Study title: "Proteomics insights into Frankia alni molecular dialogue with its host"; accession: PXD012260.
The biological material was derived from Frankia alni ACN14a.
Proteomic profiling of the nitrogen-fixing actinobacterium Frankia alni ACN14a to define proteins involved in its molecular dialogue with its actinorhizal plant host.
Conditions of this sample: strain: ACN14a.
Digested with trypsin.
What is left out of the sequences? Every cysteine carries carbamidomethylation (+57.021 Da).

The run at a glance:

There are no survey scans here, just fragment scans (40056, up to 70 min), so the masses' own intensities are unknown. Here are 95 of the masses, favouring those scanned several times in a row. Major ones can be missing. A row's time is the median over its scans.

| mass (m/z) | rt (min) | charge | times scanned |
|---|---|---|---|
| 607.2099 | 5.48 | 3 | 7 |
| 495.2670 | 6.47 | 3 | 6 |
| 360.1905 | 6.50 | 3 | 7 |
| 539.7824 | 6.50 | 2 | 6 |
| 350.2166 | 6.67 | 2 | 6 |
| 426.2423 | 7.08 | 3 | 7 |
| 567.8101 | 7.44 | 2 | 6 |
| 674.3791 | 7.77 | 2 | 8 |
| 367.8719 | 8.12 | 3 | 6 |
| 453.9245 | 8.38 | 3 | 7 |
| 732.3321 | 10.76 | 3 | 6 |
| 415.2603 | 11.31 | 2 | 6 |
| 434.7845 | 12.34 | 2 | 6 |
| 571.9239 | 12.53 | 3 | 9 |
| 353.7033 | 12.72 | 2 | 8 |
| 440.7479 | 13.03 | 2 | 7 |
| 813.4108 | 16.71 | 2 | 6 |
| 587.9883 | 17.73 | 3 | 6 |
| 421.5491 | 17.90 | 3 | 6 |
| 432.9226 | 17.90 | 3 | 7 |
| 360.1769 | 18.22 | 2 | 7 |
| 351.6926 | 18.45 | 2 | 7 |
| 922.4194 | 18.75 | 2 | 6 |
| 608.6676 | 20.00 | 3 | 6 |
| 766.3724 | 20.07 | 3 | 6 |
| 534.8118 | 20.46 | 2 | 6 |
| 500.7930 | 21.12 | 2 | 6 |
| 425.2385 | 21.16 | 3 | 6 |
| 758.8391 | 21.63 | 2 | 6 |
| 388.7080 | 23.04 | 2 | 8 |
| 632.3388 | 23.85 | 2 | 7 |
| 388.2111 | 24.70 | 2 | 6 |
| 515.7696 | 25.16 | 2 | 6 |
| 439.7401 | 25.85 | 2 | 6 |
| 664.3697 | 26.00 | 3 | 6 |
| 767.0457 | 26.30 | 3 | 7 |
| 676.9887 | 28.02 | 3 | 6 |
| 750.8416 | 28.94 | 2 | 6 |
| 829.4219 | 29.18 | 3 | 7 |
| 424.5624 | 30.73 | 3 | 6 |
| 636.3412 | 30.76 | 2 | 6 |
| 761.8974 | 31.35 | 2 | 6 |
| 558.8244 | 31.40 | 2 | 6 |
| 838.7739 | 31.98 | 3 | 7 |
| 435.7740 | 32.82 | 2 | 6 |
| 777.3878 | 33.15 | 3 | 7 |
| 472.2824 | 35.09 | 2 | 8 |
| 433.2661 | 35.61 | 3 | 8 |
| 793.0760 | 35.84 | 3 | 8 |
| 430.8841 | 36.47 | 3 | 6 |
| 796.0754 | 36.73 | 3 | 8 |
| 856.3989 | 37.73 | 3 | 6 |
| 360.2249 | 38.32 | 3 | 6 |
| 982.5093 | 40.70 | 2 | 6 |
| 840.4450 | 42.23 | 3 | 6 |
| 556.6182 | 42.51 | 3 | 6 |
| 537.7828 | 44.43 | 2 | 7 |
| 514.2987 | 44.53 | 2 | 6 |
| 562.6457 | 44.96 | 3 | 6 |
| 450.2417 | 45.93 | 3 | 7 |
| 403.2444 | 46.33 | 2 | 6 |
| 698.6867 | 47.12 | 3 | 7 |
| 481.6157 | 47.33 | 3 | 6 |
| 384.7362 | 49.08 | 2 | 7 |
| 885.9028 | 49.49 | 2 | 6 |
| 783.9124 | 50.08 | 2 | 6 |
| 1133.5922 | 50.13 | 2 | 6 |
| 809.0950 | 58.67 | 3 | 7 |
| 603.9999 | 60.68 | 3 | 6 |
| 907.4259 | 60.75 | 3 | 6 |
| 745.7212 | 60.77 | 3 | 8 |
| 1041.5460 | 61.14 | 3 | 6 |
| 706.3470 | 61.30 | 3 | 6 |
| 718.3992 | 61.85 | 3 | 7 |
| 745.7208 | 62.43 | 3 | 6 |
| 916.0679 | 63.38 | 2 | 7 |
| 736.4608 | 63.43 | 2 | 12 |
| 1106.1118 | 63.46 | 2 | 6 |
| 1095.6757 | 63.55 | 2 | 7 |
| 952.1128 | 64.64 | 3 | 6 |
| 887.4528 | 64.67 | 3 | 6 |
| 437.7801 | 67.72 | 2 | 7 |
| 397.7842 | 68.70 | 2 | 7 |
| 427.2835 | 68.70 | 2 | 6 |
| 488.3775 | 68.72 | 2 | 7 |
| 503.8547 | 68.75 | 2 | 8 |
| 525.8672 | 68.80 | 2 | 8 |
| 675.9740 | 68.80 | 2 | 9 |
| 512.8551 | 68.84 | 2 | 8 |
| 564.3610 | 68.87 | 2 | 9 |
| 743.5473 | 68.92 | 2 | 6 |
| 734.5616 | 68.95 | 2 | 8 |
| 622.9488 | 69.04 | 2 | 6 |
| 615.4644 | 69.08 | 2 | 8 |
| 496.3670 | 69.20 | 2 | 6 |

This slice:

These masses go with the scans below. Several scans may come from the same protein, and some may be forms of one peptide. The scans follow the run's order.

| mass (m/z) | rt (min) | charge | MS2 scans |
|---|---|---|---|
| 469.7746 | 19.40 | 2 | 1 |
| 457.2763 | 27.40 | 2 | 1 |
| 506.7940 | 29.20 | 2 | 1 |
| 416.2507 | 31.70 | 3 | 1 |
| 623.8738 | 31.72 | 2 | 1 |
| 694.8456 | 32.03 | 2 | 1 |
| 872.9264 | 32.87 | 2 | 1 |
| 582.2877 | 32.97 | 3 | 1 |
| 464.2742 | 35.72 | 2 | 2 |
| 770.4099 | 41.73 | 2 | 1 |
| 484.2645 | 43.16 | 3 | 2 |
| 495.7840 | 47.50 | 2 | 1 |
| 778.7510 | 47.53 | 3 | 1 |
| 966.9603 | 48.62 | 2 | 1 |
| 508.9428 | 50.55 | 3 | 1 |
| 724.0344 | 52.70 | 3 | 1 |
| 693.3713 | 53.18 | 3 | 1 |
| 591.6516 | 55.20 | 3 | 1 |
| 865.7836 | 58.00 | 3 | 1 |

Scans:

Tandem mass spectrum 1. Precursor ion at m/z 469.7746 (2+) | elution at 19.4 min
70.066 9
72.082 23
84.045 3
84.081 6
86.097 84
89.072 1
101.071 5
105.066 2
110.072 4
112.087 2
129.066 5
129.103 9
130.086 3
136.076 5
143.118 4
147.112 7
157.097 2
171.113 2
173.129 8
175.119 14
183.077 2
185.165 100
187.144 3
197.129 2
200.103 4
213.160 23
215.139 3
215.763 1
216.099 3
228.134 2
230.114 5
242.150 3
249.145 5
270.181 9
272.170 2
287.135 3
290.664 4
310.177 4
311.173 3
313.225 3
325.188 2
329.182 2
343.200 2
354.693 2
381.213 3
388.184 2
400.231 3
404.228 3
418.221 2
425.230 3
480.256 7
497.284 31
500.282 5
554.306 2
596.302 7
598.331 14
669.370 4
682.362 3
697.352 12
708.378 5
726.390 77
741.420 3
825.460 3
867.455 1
Putative IDs:
1. LVGATPPQR (0.99)
Protein: Integral membrane protein (FRAAL4124, Q0RIA5)
Assignments:
a2 185.165
L/I immonium 86.097
y7 726.390
y4 497.284
b2 213.160
V immonium 72.082
y5 598.331
y1 175.119
internal-VG-CO 129.103
P immonium 70.066
b3 270.181
y4-NH3 480.256
y4^2 249.145
internal-GA 129.066
Q immonium 101.071
internal-GAT 230.114
y7-H2O 708.378
y6 669.370
y5-H2O^2 290.664
y3 400.231
y8 825.460
y8-H2O^2 404.228
Q-NH3 immonium 84.045
y7-H2O^2 354.693
internal-VGA 228.134
R-NH3 immonium 112.087
internal-VGAT 329.182
internal-VG 157.097

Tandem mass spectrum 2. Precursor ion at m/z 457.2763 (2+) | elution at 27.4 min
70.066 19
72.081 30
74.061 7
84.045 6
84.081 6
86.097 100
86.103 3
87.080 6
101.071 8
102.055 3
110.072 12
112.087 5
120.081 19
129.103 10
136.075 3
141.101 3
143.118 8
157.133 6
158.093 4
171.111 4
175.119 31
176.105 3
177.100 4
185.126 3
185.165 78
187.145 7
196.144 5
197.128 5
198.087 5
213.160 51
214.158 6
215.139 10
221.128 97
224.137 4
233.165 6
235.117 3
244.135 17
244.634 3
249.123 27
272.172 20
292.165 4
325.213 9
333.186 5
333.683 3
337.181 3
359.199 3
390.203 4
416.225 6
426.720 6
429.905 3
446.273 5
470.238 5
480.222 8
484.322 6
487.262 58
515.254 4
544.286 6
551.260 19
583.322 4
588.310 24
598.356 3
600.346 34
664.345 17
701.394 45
Putative IDs:
1. IVITPSGAR (0.99)
Protein: DAGKc domain-containing protein (FRAAL5054, Q0RFP7)
Assignments:
L/I immonium 86.097
a2 185.165
y5 487.262
b2 213.160
y7 701.394
y1 175.119
V immonium 72.081
y6 588.310
P immonium 70.066
y5^2 244.135
internal-IT 215.139
T immonium 74.061
internal-IT-CO 187.145
internal-IT-H2O 197.128
y5-NH3 470.238
R-NH3 immonium 112.087
y1-NH3 158.093
Another precursor seems to contribute: TFLAM[Oxidation]ASR (2+, m/z 456.73): b2 249.123, y3 333.186, y4 480.222, y5 551.260, y6 664.345

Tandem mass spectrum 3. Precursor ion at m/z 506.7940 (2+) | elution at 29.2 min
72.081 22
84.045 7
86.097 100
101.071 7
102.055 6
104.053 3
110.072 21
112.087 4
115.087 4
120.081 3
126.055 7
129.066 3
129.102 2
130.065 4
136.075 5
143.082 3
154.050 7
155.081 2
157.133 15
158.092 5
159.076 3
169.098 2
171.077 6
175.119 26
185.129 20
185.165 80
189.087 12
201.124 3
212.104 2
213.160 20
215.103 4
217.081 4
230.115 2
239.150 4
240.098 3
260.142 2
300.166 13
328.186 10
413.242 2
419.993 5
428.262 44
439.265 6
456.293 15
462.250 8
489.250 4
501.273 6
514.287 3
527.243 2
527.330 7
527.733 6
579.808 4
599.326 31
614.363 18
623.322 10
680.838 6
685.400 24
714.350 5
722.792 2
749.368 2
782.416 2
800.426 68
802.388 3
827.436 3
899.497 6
Putative IDs:
1. IVDASAPLAR (0.99)
Protein: DAGKc domain-containing protein (FRAAL5054, Q0RFP7)
Assignments:
L/I immonium 86.097
a2 185.165
y8 800.426
y1 175.119
y7 685.400
V immonium 72.081
b2 213.160
internal-LA 185.129
y6 614.363
internal-LA-CO 157.133
y4 456.293
b3 328.186
y5 527.330
y4-NH3 439.265
y9 899.497
y1-NH3 158.092
R-NH3 immonium 112.087
internal-VD 215.103
internal-AS 159.076
y8-H2O 782.416
internal-AP 169.098
internal-ASA-H2O 212.104
internal-ASA 230.115

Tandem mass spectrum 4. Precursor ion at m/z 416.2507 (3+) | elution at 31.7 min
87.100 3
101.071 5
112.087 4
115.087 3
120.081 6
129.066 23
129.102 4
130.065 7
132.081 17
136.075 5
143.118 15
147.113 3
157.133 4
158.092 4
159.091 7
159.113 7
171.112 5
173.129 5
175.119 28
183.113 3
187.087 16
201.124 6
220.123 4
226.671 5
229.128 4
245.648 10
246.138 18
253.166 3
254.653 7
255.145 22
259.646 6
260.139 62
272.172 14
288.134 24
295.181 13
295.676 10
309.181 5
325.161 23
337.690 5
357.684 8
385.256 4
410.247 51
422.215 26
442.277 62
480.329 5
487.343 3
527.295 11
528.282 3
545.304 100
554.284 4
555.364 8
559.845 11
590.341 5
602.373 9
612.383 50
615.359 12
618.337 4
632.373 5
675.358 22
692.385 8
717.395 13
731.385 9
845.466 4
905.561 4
Putative IDs:
1. QGRPPVGLGLPR (0.99)
Protein: Thiamine-phosphate synthase (thiE, Q0RFM7)
Assignments:
y4 442.277
b5-NH3^2 260.139
parent-H2O^3 410.247
y6 612.383
y1 175.119
b4-NH3 422.215
b3-NH3 325.161
y2-NH3 255.145
b7-NH3 675.358
internal-GL-CO 143.118
y2 272.172
y11^2 559.845
b7 692.385
y5 555.364
b5-H2O^2 259.646
internal-GL 171.112
b7-H2O^2 337.690
b6-H2O^2 309.181
a1 101.071
b4^2 220.123
y3 385.256
b6-NH3 618.337
b9-NH3 845.466
a2 158.092
y9 905.561
R-NH3 immonium 112.087

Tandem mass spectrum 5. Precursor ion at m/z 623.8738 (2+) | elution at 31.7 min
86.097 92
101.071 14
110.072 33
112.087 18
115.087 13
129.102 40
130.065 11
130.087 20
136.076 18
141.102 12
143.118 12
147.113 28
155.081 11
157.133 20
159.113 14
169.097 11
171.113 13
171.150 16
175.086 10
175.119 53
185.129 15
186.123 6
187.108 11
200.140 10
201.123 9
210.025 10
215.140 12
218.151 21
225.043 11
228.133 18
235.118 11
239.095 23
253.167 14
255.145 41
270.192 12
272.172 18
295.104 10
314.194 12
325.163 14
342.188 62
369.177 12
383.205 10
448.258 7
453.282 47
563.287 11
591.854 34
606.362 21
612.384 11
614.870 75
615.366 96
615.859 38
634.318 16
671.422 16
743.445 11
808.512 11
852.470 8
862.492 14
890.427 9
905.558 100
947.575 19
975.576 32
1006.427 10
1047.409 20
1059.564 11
The same neutral mass as scan 4, at another charge and at about the same time. The peaks in common include that scan's y1, y2, y6 and y9.
Putative IDs:
1. QGRPPVGLGLPR (0.99)
Protein: Thiamine-phosphate synthase (thiE, Q0RFM7)
Assignments:
y9 905.558
parent-NH3^2 615.366
L/I immonium 86.097
parent-H2O^2 614.870
b3 342.188
y1 175.119
y9^2 453.282
y2-NH3 255.145
b10 975.576
a10 947.575
internal-GLG 228.133
R-NH3 immonium 112.087
y2 272.172
b9 862.492
b3-NH3 325.163
a1 101.071
internal-GL 171.113
internal-GL-CO 143.118
a3 314.194
y6 612.384
y8 808.512

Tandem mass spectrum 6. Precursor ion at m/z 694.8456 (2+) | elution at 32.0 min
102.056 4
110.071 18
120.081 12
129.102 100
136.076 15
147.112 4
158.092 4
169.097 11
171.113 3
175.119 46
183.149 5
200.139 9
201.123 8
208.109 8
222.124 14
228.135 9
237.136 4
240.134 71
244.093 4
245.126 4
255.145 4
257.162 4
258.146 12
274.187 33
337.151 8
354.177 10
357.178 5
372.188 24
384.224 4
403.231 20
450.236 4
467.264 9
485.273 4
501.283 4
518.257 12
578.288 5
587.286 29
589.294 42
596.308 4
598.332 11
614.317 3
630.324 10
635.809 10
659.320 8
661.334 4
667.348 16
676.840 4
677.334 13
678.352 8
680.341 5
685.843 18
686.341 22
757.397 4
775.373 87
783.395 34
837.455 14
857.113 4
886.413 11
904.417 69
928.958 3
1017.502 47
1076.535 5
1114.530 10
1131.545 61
Putative IDs:
1. EKNLEWADEVR (0.99)
Protein: Thiamine-phosphate synthase (thiE, Q0RFM7)
Assignments:
y6 775.373
b2-H2O 240.134
y7 904.417
y9 1131.545
y8 1017.502
y1 175.119
y5 589.294
y2 274.187
b3 372.188
parent-H2O^2 M+1 686.341
y3 403.231
parent-H2O^2 685.843
b2 258.146
y4 518.257
y7-H2O 886.413
b3-H2O 354.177
y10^2 630.324
internal-NL 228.135
internal-NL-CO 200.139
b4-H2O 467.264
internal-NLE 357.178
b4 485.273
a1 102.056
y2-NH3 257.162
y1-NH3 158.092
b5-H2O 596.308
b5 614.317

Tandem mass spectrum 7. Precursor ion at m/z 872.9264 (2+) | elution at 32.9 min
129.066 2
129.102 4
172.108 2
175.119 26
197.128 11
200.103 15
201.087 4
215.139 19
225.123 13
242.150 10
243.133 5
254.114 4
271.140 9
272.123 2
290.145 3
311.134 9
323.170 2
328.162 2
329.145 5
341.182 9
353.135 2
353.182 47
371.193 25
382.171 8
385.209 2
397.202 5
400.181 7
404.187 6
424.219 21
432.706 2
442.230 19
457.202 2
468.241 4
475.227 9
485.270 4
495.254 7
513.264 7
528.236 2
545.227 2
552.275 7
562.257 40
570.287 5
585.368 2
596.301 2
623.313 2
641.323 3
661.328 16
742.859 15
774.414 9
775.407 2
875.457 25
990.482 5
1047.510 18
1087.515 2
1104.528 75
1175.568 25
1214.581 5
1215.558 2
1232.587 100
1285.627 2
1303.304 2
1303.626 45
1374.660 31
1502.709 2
Putative IDs:
1. EIQAAGAGGDTLVSANDR (0.99)
Protein: Thiamine-phosphate synthase (thiE, Q0RFM7)
Assignments:
y13 1232.587
y11 1104.528
b3-H2O 353.182
y14 1303.626
y5 562.257
y15 1374.660
y1 175.119
y12 1175.568
y8 875.457
b3 371.193
b4-H2O 424.219
b4 442.230
a2 215.139
y10 1047.510
y6 661.328
y16-H2O^2 742.859
internal-QA 200.103
b2-H2O 225.123
internal-IQ 242.150
internal-QAA 271.140
y4 475.227
y7 774.414
b5-H2O 495.254
b5 513.264
b6-H2O 552.275
y3 404.187
b6 570.287
y9 990.482
b2 243.133
y13-H2O 1214.581
a5 485.270
y2 290.145
b7 641.323
internal-QA-CO 172.108
b7-H2O 623.313
y16 1502.709
y14-H2O 1285.627
internal-AG 129.066
y13-NH3 1215.558
internal-QAAG 328.162
y11-NH3 1087.515
y5-NH3 545.227

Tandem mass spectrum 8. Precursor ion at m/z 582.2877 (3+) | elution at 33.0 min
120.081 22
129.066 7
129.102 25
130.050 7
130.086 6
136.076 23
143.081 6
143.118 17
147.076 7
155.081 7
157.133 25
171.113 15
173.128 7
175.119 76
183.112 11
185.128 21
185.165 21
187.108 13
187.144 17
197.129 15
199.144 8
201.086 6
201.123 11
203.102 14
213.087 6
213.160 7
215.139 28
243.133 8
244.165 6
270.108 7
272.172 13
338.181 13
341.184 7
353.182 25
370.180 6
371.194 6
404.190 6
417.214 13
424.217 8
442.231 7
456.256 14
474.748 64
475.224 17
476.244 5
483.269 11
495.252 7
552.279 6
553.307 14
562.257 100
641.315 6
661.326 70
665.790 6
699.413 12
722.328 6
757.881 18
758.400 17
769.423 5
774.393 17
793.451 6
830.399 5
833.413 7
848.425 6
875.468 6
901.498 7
The same neutral mass as scan 7, in a different charge state and at about the same time. The peaks in common include that scan's b4, b7, y1, y3, y4, y5, y6 and y8.
Putative IDs:
1. EIQAAGAGGDTLVSANDR (0.99)
Protein: Thiamine-phosphate synthase (thiE, Q0RFM7)
Assignments:
y5 562.257
y1 175.119
y6 661.326
a2 215.139
b3-H2O 353.182
y4 475.224
b4-H2O 424.217
b2 243.133
b5-H2O 495.252
b4 442.231
y8 875.468
y3 404.190
b6-H2O 552.279
b3 371.194
b7 641.315

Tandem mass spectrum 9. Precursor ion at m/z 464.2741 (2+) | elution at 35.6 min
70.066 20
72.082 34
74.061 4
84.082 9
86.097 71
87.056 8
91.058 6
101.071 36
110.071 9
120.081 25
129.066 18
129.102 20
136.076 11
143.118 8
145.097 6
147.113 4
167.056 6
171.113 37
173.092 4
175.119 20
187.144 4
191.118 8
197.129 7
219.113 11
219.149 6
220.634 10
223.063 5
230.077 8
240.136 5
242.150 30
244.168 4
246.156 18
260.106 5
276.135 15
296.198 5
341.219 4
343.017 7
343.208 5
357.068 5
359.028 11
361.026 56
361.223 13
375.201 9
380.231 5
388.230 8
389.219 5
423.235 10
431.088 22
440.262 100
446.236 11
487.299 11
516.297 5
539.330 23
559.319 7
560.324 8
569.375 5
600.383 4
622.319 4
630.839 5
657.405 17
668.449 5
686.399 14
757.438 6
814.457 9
Putative IDs:
1. LGAFVPPAR (0.99)
Protein: assimilatory sulfite reductase (ferredoxin) (FRAAL1017, Q0RRY3)
Assignments:
y4 440.262
L/I immonium 86.097
b2 171.113
internal-GA-CO 101.071
V immonium 72.082
b3 242.150
F immonium 120.081
y5 539.330
P immonium 70.066
y1 175.119
y2 246.156
internal-GA 129.066
internal-GAF 276.135
y6 686.399
a4 361.223
internal-AF 219.113
y4^2 220.634
y4-NH3 423.235
internal-GAFV 375.201
y8 814.457
internal-AF-CO 191.118
a2 143.118
internal-VP 197.129
y7 757.438
b4 389.219
y3 343.208
Another precursor seems to contribute: ASLGLVAAAR (2+, m/z 464.78): y4 388.230, y5 487.299, y6 600.383, y7 657.405

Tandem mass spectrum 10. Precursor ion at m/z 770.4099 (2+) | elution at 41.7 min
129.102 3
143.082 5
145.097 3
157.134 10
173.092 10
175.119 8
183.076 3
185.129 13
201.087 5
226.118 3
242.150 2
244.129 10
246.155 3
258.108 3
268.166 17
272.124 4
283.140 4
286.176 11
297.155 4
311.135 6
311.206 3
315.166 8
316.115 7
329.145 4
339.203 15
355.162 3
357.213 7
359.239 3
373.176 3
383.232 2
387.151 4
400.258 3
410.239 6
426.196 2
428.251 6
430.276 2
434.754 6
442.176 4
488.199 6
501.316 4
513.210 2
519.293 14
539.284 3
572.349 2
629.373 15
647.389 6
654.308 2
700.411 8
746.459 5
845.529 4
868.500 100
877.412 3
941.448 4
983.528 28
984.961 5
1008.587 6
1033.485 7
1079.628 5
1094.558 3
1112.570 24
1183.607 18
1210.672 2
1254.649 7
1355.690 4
Putative IDs:
1. ALTAAEDPAAGAAALAR (0.99)
Protein: Thiamine-phosphate synthase (thiE, Q0RFM7)
Assignments:
y10 868.500
y11 983.528
y12 1112.570
y13 1183.607
b3-H2O 268.166
y7 629.373
b4-H2O 339.203
b2 185.129
b3 286.176
internal-TAA 244.129
internal-TA 173.092
a2 157.134
y8 700.411
y1 175.119
b4 357.213
y14 1254.649
internal-AED 316.115
b5 428.251
y10^2 434.754
b5-H2O 410.239
internal-AA 143.082
y5 501.316
internal-AAED 387.151
internal-AAE 272.124
internal-PAAG 297.155
y15 1355.690
internal-DPAA 355.162
y2 246.155
b6-H2O 539.284
a5 400.258
internal-TAA-H2O 226.118
internal-TA-CO 145.097
y3 359.239
y12-H2O 1094.558
b7-H2O 654.308
y4 430.276
y6 572.349
Another precursor seems to contribute: EAGAMAYVVKPFQK (2+, m/z 769.91): b2 201.087, b3 258.108, b4 329.145, y4 519.293, y5 647.389, y6 746.459, y7 845.529, y8 1008.587, y9 1079.628, y10 1210.672

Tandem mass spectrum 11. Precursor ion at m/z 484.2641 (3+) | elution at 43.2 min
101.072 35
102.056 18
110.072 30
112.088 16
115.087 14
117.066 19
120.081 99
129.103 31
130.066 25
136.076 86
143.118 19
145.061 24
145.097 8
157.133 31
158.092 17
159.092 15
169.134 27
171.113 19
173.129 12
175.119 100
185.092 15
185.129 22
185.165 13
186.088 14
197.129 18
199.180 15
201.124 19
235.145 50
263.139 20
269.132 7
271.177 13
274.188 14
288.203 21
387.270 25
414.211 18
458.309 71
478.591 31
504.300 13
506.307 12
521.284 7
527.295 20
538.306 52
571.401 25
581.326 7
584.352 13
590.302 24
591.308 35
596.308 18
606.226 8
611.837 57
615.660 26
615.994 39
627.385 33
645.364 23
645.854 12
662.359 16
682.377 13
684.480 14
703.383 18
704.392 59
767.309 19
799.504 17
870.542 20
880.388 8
Putative IDs:
1. SGQGNHADLLAVLR (0.99)
Protein: DAGKc domain-containing protein (FRAAL5054, Q0RFP7)
Assignments:
y1 175.119
y4 458.309
Q immonium 101.072
parent-NH3^3 478.591
H immonium 110.072
y3 387.270
b2 145.061
y2 288.203
y8 870.542
a2 117.066
b8 767.309
y7 799.504
y1-NH3 158.092
R-NH3 immonium 112.088
y6 684.480
y9^2 504.300
y2-NH3 271.177
y13^2 682.377
b9 880.388
y11-NH3^2 581.326

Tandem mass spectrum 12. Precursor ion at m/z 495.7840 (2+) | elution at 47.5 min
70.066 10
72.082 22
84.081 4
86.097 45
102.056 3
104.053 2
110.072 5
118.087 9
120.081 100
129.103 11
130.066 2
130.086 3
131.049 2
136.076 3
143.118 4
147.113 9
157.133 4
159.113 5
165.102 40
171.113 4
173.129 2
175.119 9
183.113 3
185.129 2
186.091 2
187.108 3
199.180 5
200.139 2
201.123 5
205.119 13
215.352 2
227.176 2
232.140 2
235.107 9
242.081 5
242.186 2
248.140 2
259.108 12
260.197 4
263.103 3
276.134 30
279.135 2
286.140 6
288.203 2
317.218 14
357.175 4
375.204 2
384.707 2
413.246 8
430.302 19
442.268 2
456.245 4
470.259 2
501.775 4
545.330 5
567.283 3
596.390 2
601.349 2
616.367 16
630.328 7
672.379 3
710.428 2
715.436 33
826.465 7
Putative IDs:
1. FQVADIGLK (0.99)
Protein: assimilatory sulfite reductase (ferredoxin) (FRAAL1017, Q0RRY3)
Assignments:
F immonium 120.081
L/I immonium 86.097
y7 715.436
b2 276.134
V immonium 72.082
y4 430.302
y6 616.367
y3 317.218
b2-NH3 259.108
y1-H2O 129.103
y1 147.113
y8-H2O^2 413.246
y8-NH3 826.465
internal-VAD 286.140
y5 545.330
y2 260.197
internal-ADIG 357.175
internal-VA-CO 143.118
internal-VA 171.113
K-NH3 immonium 84.081
y1-NH3 130.086
y2-H2O 242.186
a2 248.140
b3 375.204

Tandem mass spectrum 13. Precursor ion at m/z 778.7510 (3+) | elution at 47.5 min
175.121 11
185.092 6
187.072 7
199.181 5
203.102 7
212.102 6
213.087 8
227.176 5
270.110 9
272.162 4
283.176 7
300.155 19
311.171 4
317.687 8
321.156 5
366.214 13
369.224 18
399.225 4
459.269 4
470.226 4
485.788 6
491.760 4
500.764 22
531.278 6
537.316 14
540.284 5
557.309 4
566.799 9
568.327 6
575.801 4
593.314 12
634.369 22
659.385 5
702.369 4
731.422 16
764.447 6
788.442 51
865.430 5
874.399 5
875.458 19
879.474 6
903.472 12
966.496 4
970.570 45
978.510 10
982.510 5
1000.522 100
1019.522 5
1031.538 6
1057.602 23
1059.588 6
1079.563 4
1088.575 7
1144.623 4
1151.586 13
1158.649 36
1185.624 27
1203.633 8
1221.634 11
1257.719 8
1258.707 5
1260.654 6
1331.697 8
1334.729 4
Putative IDs:
1. TTLEKEYLTAALPDGPPPAPPR (0.99)
Protein: assimilatory sulfite reductase (ferredoxin) (FRAAL1017, Q0RRY3)
Assignments:
y10 1000.522
y8 788.442
y6 634.369
y10^2 500.764
y3 369.224
y7 731.422
y5 537.316
y7^2 366.214
y9 903.472
b11 1221.634
y1 175.121
b8 978.510
b10-H2O^2 566.799
internal-PDG 270.110
b11-H2O 1203.633
internal-PD 213.087
y6^2 317.687
b2 203.102
b9-H2O^2 531.278
b2-H2O 185.092
y10-H2O 982.510
b9^2 540.284
b7 865.430
b10^2 575.801
b9 1079.563
y10-H2O^2 491.760
b12 1334.729
y11^2 557.309
b6 702.369
Another precursor seems to contribute: GEIVTSPQTIATAIR (2+, m/z 778.94): b2 187.072, b3 300.155, b4 399.225, y9 970.570, y10 1057.602, y11 1158.649, y12 1257.719

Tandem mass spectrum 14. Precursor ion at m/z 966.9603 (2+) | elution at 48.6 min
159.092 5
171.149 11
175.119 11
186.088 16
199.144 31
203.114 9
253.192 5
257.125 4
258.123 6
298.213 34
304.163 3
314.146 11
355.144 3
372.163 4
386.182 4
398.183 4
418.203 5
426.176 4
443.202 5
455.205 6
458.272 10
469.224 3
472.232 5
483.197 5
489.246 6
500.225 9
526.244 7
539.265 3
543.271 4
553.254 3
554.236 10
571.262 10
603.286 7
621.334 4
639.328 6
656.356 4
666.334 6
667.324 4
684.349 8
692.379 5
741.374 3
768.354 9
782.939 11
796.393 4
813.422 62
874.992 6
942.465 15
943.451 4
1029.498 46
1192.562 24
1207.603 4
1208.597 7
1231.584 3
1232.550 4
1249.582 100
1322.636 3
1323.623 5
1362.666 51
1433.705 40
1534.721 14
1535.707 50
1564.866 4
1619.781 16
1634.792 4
Putative IDs:
1. GAGQWALGYSEPLNANER (0.99)
Protein: assimilatory sulfite reductase (ferredoxin) (FRAAL1017, Q0RRY3)
Assignments:
y11 1249.582
y7 813.422
y12 1362.666
y9 1029.498
y13 1433.705
y10 1192.562
y14 1619.781
b3 186.088
y8 942.465
y1 175.119
b4 314.146
b6-NH3 554.236
b6 571.262
b5 500.225
b7 684.349
y5 603.286
b7-H2O 666.334
y4 489.246
internal-WA 258.123
internal-AGQW 443.202
b5-NH3 483.197
W immonium 159.092
y3 418.203
a5 472.232
internal-QWA 386.182
internal-AGQ 257.125
y11-NH3 1232.550
b7-NH3 667.324
y7-NH3 796.393
a6 543.271
a7 656.356
b6-H2O 553.254
y2 304.163
b8 741.374
Another precursor seems to contribute: VVVVPDDGSEEIAYPVSR (2+, m/z 965.99): b2 199.144, b3 298.213, y4 458.272, y5 621.334, y11 1207.603

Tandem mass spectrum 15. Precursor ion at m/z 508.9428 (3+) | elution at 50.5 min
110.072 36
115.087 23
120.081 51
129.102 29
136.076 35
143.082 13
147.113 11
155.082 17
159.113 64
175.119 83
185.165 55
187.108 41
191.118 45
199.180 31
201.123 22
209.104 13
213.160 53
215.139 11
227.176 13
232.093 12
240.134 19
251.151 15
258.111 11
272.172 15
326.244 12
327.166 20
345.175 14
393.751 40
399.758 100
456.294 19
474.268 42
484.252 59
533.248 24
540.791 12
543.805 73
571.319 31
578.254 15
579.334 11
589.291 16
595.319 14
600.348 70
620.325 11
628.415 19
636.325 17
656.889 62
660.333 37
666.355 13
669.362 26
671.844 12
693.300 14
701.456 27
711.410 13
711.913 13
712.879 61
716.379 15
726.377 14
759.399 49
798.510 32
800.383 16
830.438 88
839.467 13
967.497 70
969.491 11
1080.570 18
Putative IDs:
1. VSGSILHAVADLADR as its M+1 isotope (0.99)
Protein: assimilatory sulfite reductase (ferredoxin) (FRAAL1017, Q0RRY3)
Assignments:
y8 830.438
y1 175.119
y9 967.497
a2 159.113
y14^2 712.879
y9^2 484.252
y7 759.399
y4 474.268
b2 187.108
y6 660.333
H immonium 110.072
y13^2 669.362
y10 1080.570
y5 589.291
internal-SGSI 345.175
b14-H2O^2 666.355
y10^2 540.791
internal-SGS 232.093

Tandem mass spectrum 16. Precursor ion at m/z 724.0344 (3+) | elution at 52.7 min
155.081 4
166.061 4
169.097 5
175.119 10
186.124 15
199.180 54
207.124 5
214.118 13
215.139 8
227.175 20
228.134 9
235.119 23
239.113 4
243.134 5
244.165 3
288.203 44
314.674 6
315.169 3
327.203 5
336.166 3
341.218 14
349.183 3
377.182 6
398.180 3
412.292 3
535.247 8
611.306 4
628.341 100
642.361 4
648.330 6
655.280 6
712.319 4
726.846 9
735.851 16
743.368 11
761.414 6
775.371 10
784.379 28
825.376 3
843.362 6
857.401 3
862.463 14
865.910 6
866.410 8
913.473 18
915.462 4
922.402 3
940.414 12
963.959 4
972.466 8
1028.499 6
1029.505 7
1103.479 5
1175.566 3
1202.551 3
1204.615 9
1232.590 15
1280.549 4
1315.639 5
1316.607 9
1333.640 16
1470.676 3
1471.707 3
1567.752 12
Putative IDs:
1. ILNVYPHTGFDGIDPQDLR (0.99)
Protein: assimilatory sulfite reductase (ferredoxin) (FRAAL1017, Q0RRY3)
Assignments:
y5 628.341
a2 199.180
y2 288.203
y14^2 784.379
internal-PH 235.119
b2 227.175
y8 913.473
y12 1333.640
y13^2 735.851
internal-NV-CO 186.124
y11 1232.590
b3 341.218
internal-NV 214.118
y14 1567.752
y6 743.368
y1 175.119
y14-H2O^2 775.371
internal-LN 228.134
y12-NH3 1316.607
y13-H2O^2 726.846
y15^2 M+1 866.410
y17^2 972.466
y9 M+1 1029.505
y5^2 314.674
y9 1028.499
y15^2 865.910
internal-PHTGFD 655.280
internal-NVY 377.182
internal-LNV 327.203
y12-H2O 1315.639
internal-PH-CO 207.124
internal-HT 239.113
y17-NH3^2 963.959
y10 1175.566
internal-PHT 336.166
y15-NH3^2 857.401
internal-YPH 398.180

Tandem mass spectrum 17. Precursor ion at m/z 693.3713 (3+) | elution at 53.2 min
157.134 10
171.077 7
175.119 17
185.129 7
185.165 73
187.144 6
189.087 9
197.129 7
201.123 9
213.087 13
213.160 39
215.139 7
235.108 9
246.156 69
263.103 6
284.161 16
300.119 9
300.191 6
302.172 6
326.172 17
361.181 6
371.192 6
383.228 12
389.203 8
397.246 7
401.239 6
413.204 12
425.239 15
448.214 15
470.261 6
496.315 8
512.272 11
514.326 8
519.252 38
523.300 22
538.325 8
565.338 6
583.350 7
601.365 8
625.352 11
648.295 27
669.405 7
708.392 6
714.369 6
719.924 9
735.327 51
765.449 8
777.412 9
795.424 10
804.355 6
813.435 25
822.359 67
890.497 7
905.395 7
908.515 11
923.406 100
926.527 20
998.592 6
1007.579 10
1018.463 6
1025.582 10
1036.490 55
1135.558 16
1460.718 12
Putative IDs: no confident match

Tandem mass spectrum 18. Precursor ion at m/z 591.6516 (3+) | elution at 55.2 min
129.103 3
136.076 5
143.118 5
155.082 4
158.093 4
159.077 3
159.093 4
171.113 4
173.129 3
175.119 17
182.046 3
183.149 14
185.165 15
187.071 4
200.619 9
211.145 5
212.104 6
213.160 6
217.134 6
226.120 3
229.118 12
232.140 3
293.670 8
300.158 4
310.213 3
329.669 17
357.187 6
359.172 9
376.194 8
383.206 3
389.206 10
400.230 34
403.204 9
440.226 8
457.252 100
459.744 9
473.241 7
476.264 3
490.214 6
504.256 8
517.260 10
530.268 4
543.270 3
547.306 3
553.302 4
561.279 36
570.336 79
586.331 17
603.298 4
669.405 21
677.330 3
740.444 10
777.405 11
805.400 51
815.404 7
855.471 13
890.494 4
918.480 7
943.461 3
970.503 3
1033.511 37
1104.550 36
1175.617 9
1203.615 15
Putative IDs:
1. RAEFGPFLDAVIGPAGR (0.99)
Protein: Thiamine-phosphate synthase (thiE, Q0RFM7)
Assignments:
y5 457.252
y6 570.336
b7 805.400
b9 1033.511
b10 1104.550
b5 561.279
y4 400.230
y7 669.405
b6^2 329.669
y1 175.119
internal-VI-CO 185.165
b11 1203.615
y9 855.471
internal-LD 229.118
a7 777.405
b9^2 517.260
y8 740.444
b8^2 459.744
b7^2 403.204
a11 1175.617
y4^2 200.619
b4 504.256
y5-NH3 440.226
internal-PFLD 473.241
b8 918.480
internal-VI 213.160
b3 357.187
internal-AV-CO 143.118
internal-GP 155.082
internal-LDA 300.158
y1-NH3 158.093
internal-DA 187.071
a8 890.494
internal-AV 171.113
y4-NH3 383.206
y10-NH3^2 476.264
internal-DA-CO 159.077
y2 232.140
b5-H2O 543.270
internal-GPA 226.120

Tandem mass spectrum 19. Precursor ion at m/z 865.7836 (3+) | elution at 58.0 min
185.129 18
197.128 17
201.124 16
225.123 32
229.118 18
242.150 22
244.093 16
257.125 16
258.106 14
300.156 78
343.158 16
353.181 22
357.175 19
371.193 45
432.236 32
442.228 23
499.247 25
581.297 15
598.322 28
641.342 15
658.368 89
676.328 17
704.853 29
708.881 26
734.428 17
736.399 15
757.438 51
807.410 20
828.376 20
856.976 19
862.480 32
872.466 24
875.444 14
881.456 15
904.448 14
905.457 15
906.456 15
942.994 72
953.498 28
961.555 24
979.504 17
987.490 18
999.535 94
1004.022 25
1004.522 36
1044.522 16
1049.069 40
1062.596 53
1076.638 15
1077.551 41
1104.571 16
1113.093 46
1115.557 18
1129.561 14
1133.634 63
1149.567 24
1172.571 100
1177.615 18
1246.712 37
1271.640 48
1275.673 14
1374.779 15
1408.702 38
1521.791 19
Putative IDs:
1. ADLAAFTGVDILHVGQDDVPPAFAR (0.90)
Protein: Thiamine-phosphate synthase (thiE, Q0RFM7)
Assignments:
y11 1172.571
y6 658.368
b3 300.156
y7 757.438
y12 1271.640
b4 371.193
y20^2 1077.551
y13 1408.702
y19^2 M+1 1004.522
y13^2 704.853
y18^2 953.498
y19^2 1004.022
y8 872.466
b5 442.228
b4-H2O 353.181
y14 1521.791
y10 1115.557
internal-LA 185.129
internal-DL 229.118
y9 987.490
internal-VP 197.128
internal-QD 244.093
internal-DL-CO 201.124
y21-NH3^2 1104.571
y6-NH3 641.342
y16^2 875.444

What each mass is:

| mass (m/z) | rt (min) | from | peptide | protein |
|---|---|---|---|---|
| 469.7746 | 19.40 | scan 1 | LVGATPPQR | Integral membrane protein (Q0RIA5) |
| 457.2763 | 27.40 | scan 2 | IVITPSGAR | DAGKc domain-containing protein (Q0RFP7) |
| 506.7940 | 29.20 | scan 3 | IVDASAPLAR | DAGKc domain-containing protein (Q0RFP7) |
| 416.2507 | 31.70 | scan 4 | QGRPPVGLGLPR | thiE |
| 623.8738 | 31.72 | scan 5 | QGRPPVGLGLPR | thiE |
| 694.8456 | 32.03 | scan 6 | EKNLEWADEVR | thiE |
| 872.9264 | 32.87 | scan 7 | EIQAAGAGGDTLVSANDR | thiE |
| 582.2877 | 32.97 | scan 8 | EIQAAGAGGDTLVSANDR | thiE |
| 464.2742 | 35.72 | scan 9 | LGAFVPPAR | assimilatory sulfite reductase (ferredoxin) (Q0RRY3) |
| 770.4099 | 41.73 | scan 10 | ALTAAEDPAAGAAALAR | thiE |
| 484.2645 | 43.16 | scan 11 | SGQGNHADLLAVLR | DAGKc domain-containing protein (Q0RFP7) |
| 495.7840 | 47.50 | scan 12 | FQVADIGLK | assimilatory sulfite reductase (ferredoxin) (Q0RRY3) |
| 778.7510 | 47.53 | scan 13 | TTLEKEYLTAALPDGPPPAPPR | assimilatory sulfite reductase (ferredoxin) (Q0RRY3) |
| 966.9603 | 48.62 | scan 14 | GAGQWALGYSEPLNANER | assimilatory sulfite reductase (ferredoxin) (Q0RRY3) |
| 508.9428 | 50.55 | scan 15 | VSGSILHAVADLADR as its M+1 isotope | assimilatory sulfite reductase (ferredoxin) (Q0RRY3) |
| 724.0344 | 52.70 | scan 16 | ILNVYPHTGFDGIDPQDLR | assimilatory sulfite reductase (ferredoxin) (Q0RRY3) |
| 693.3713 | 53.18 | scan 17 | unknown | - |
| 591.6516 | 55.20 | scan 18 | RAEFGPFLDAVIGPAGR | thiE |
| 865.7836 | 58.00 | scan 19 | ADLAAFTGVDILHVGQDDVPPAFAR | thiE |

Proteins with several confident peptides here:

- Scans 2, 3 and 11: 3 peptides of DAGKc domain-containing protein (FRAAL5054, Q0RFP7). These scans cover residues 215-228, 422-431 and 482-490 of its 502 residues.
- Scans 4, 5, 6, 7, 8, 10, 18 and 19: 6 peptides of Thiamine-phosphate synthase (thiE, Q0RFM7). These scans cover residues 21-37, 47-57, 61-103, 146-157 and 200-216 of its 221 residues.
- Scans 9, 12, 13, 14, 15 and 16: 6 peptides of assimilatory sulfite reductase (ferredoxin) (FRAAL1017, Q0RRY3). These scans cover residues 18-35, 49-67, 266-274, 314-335, 363-377 and 476-484 of its 599 residues.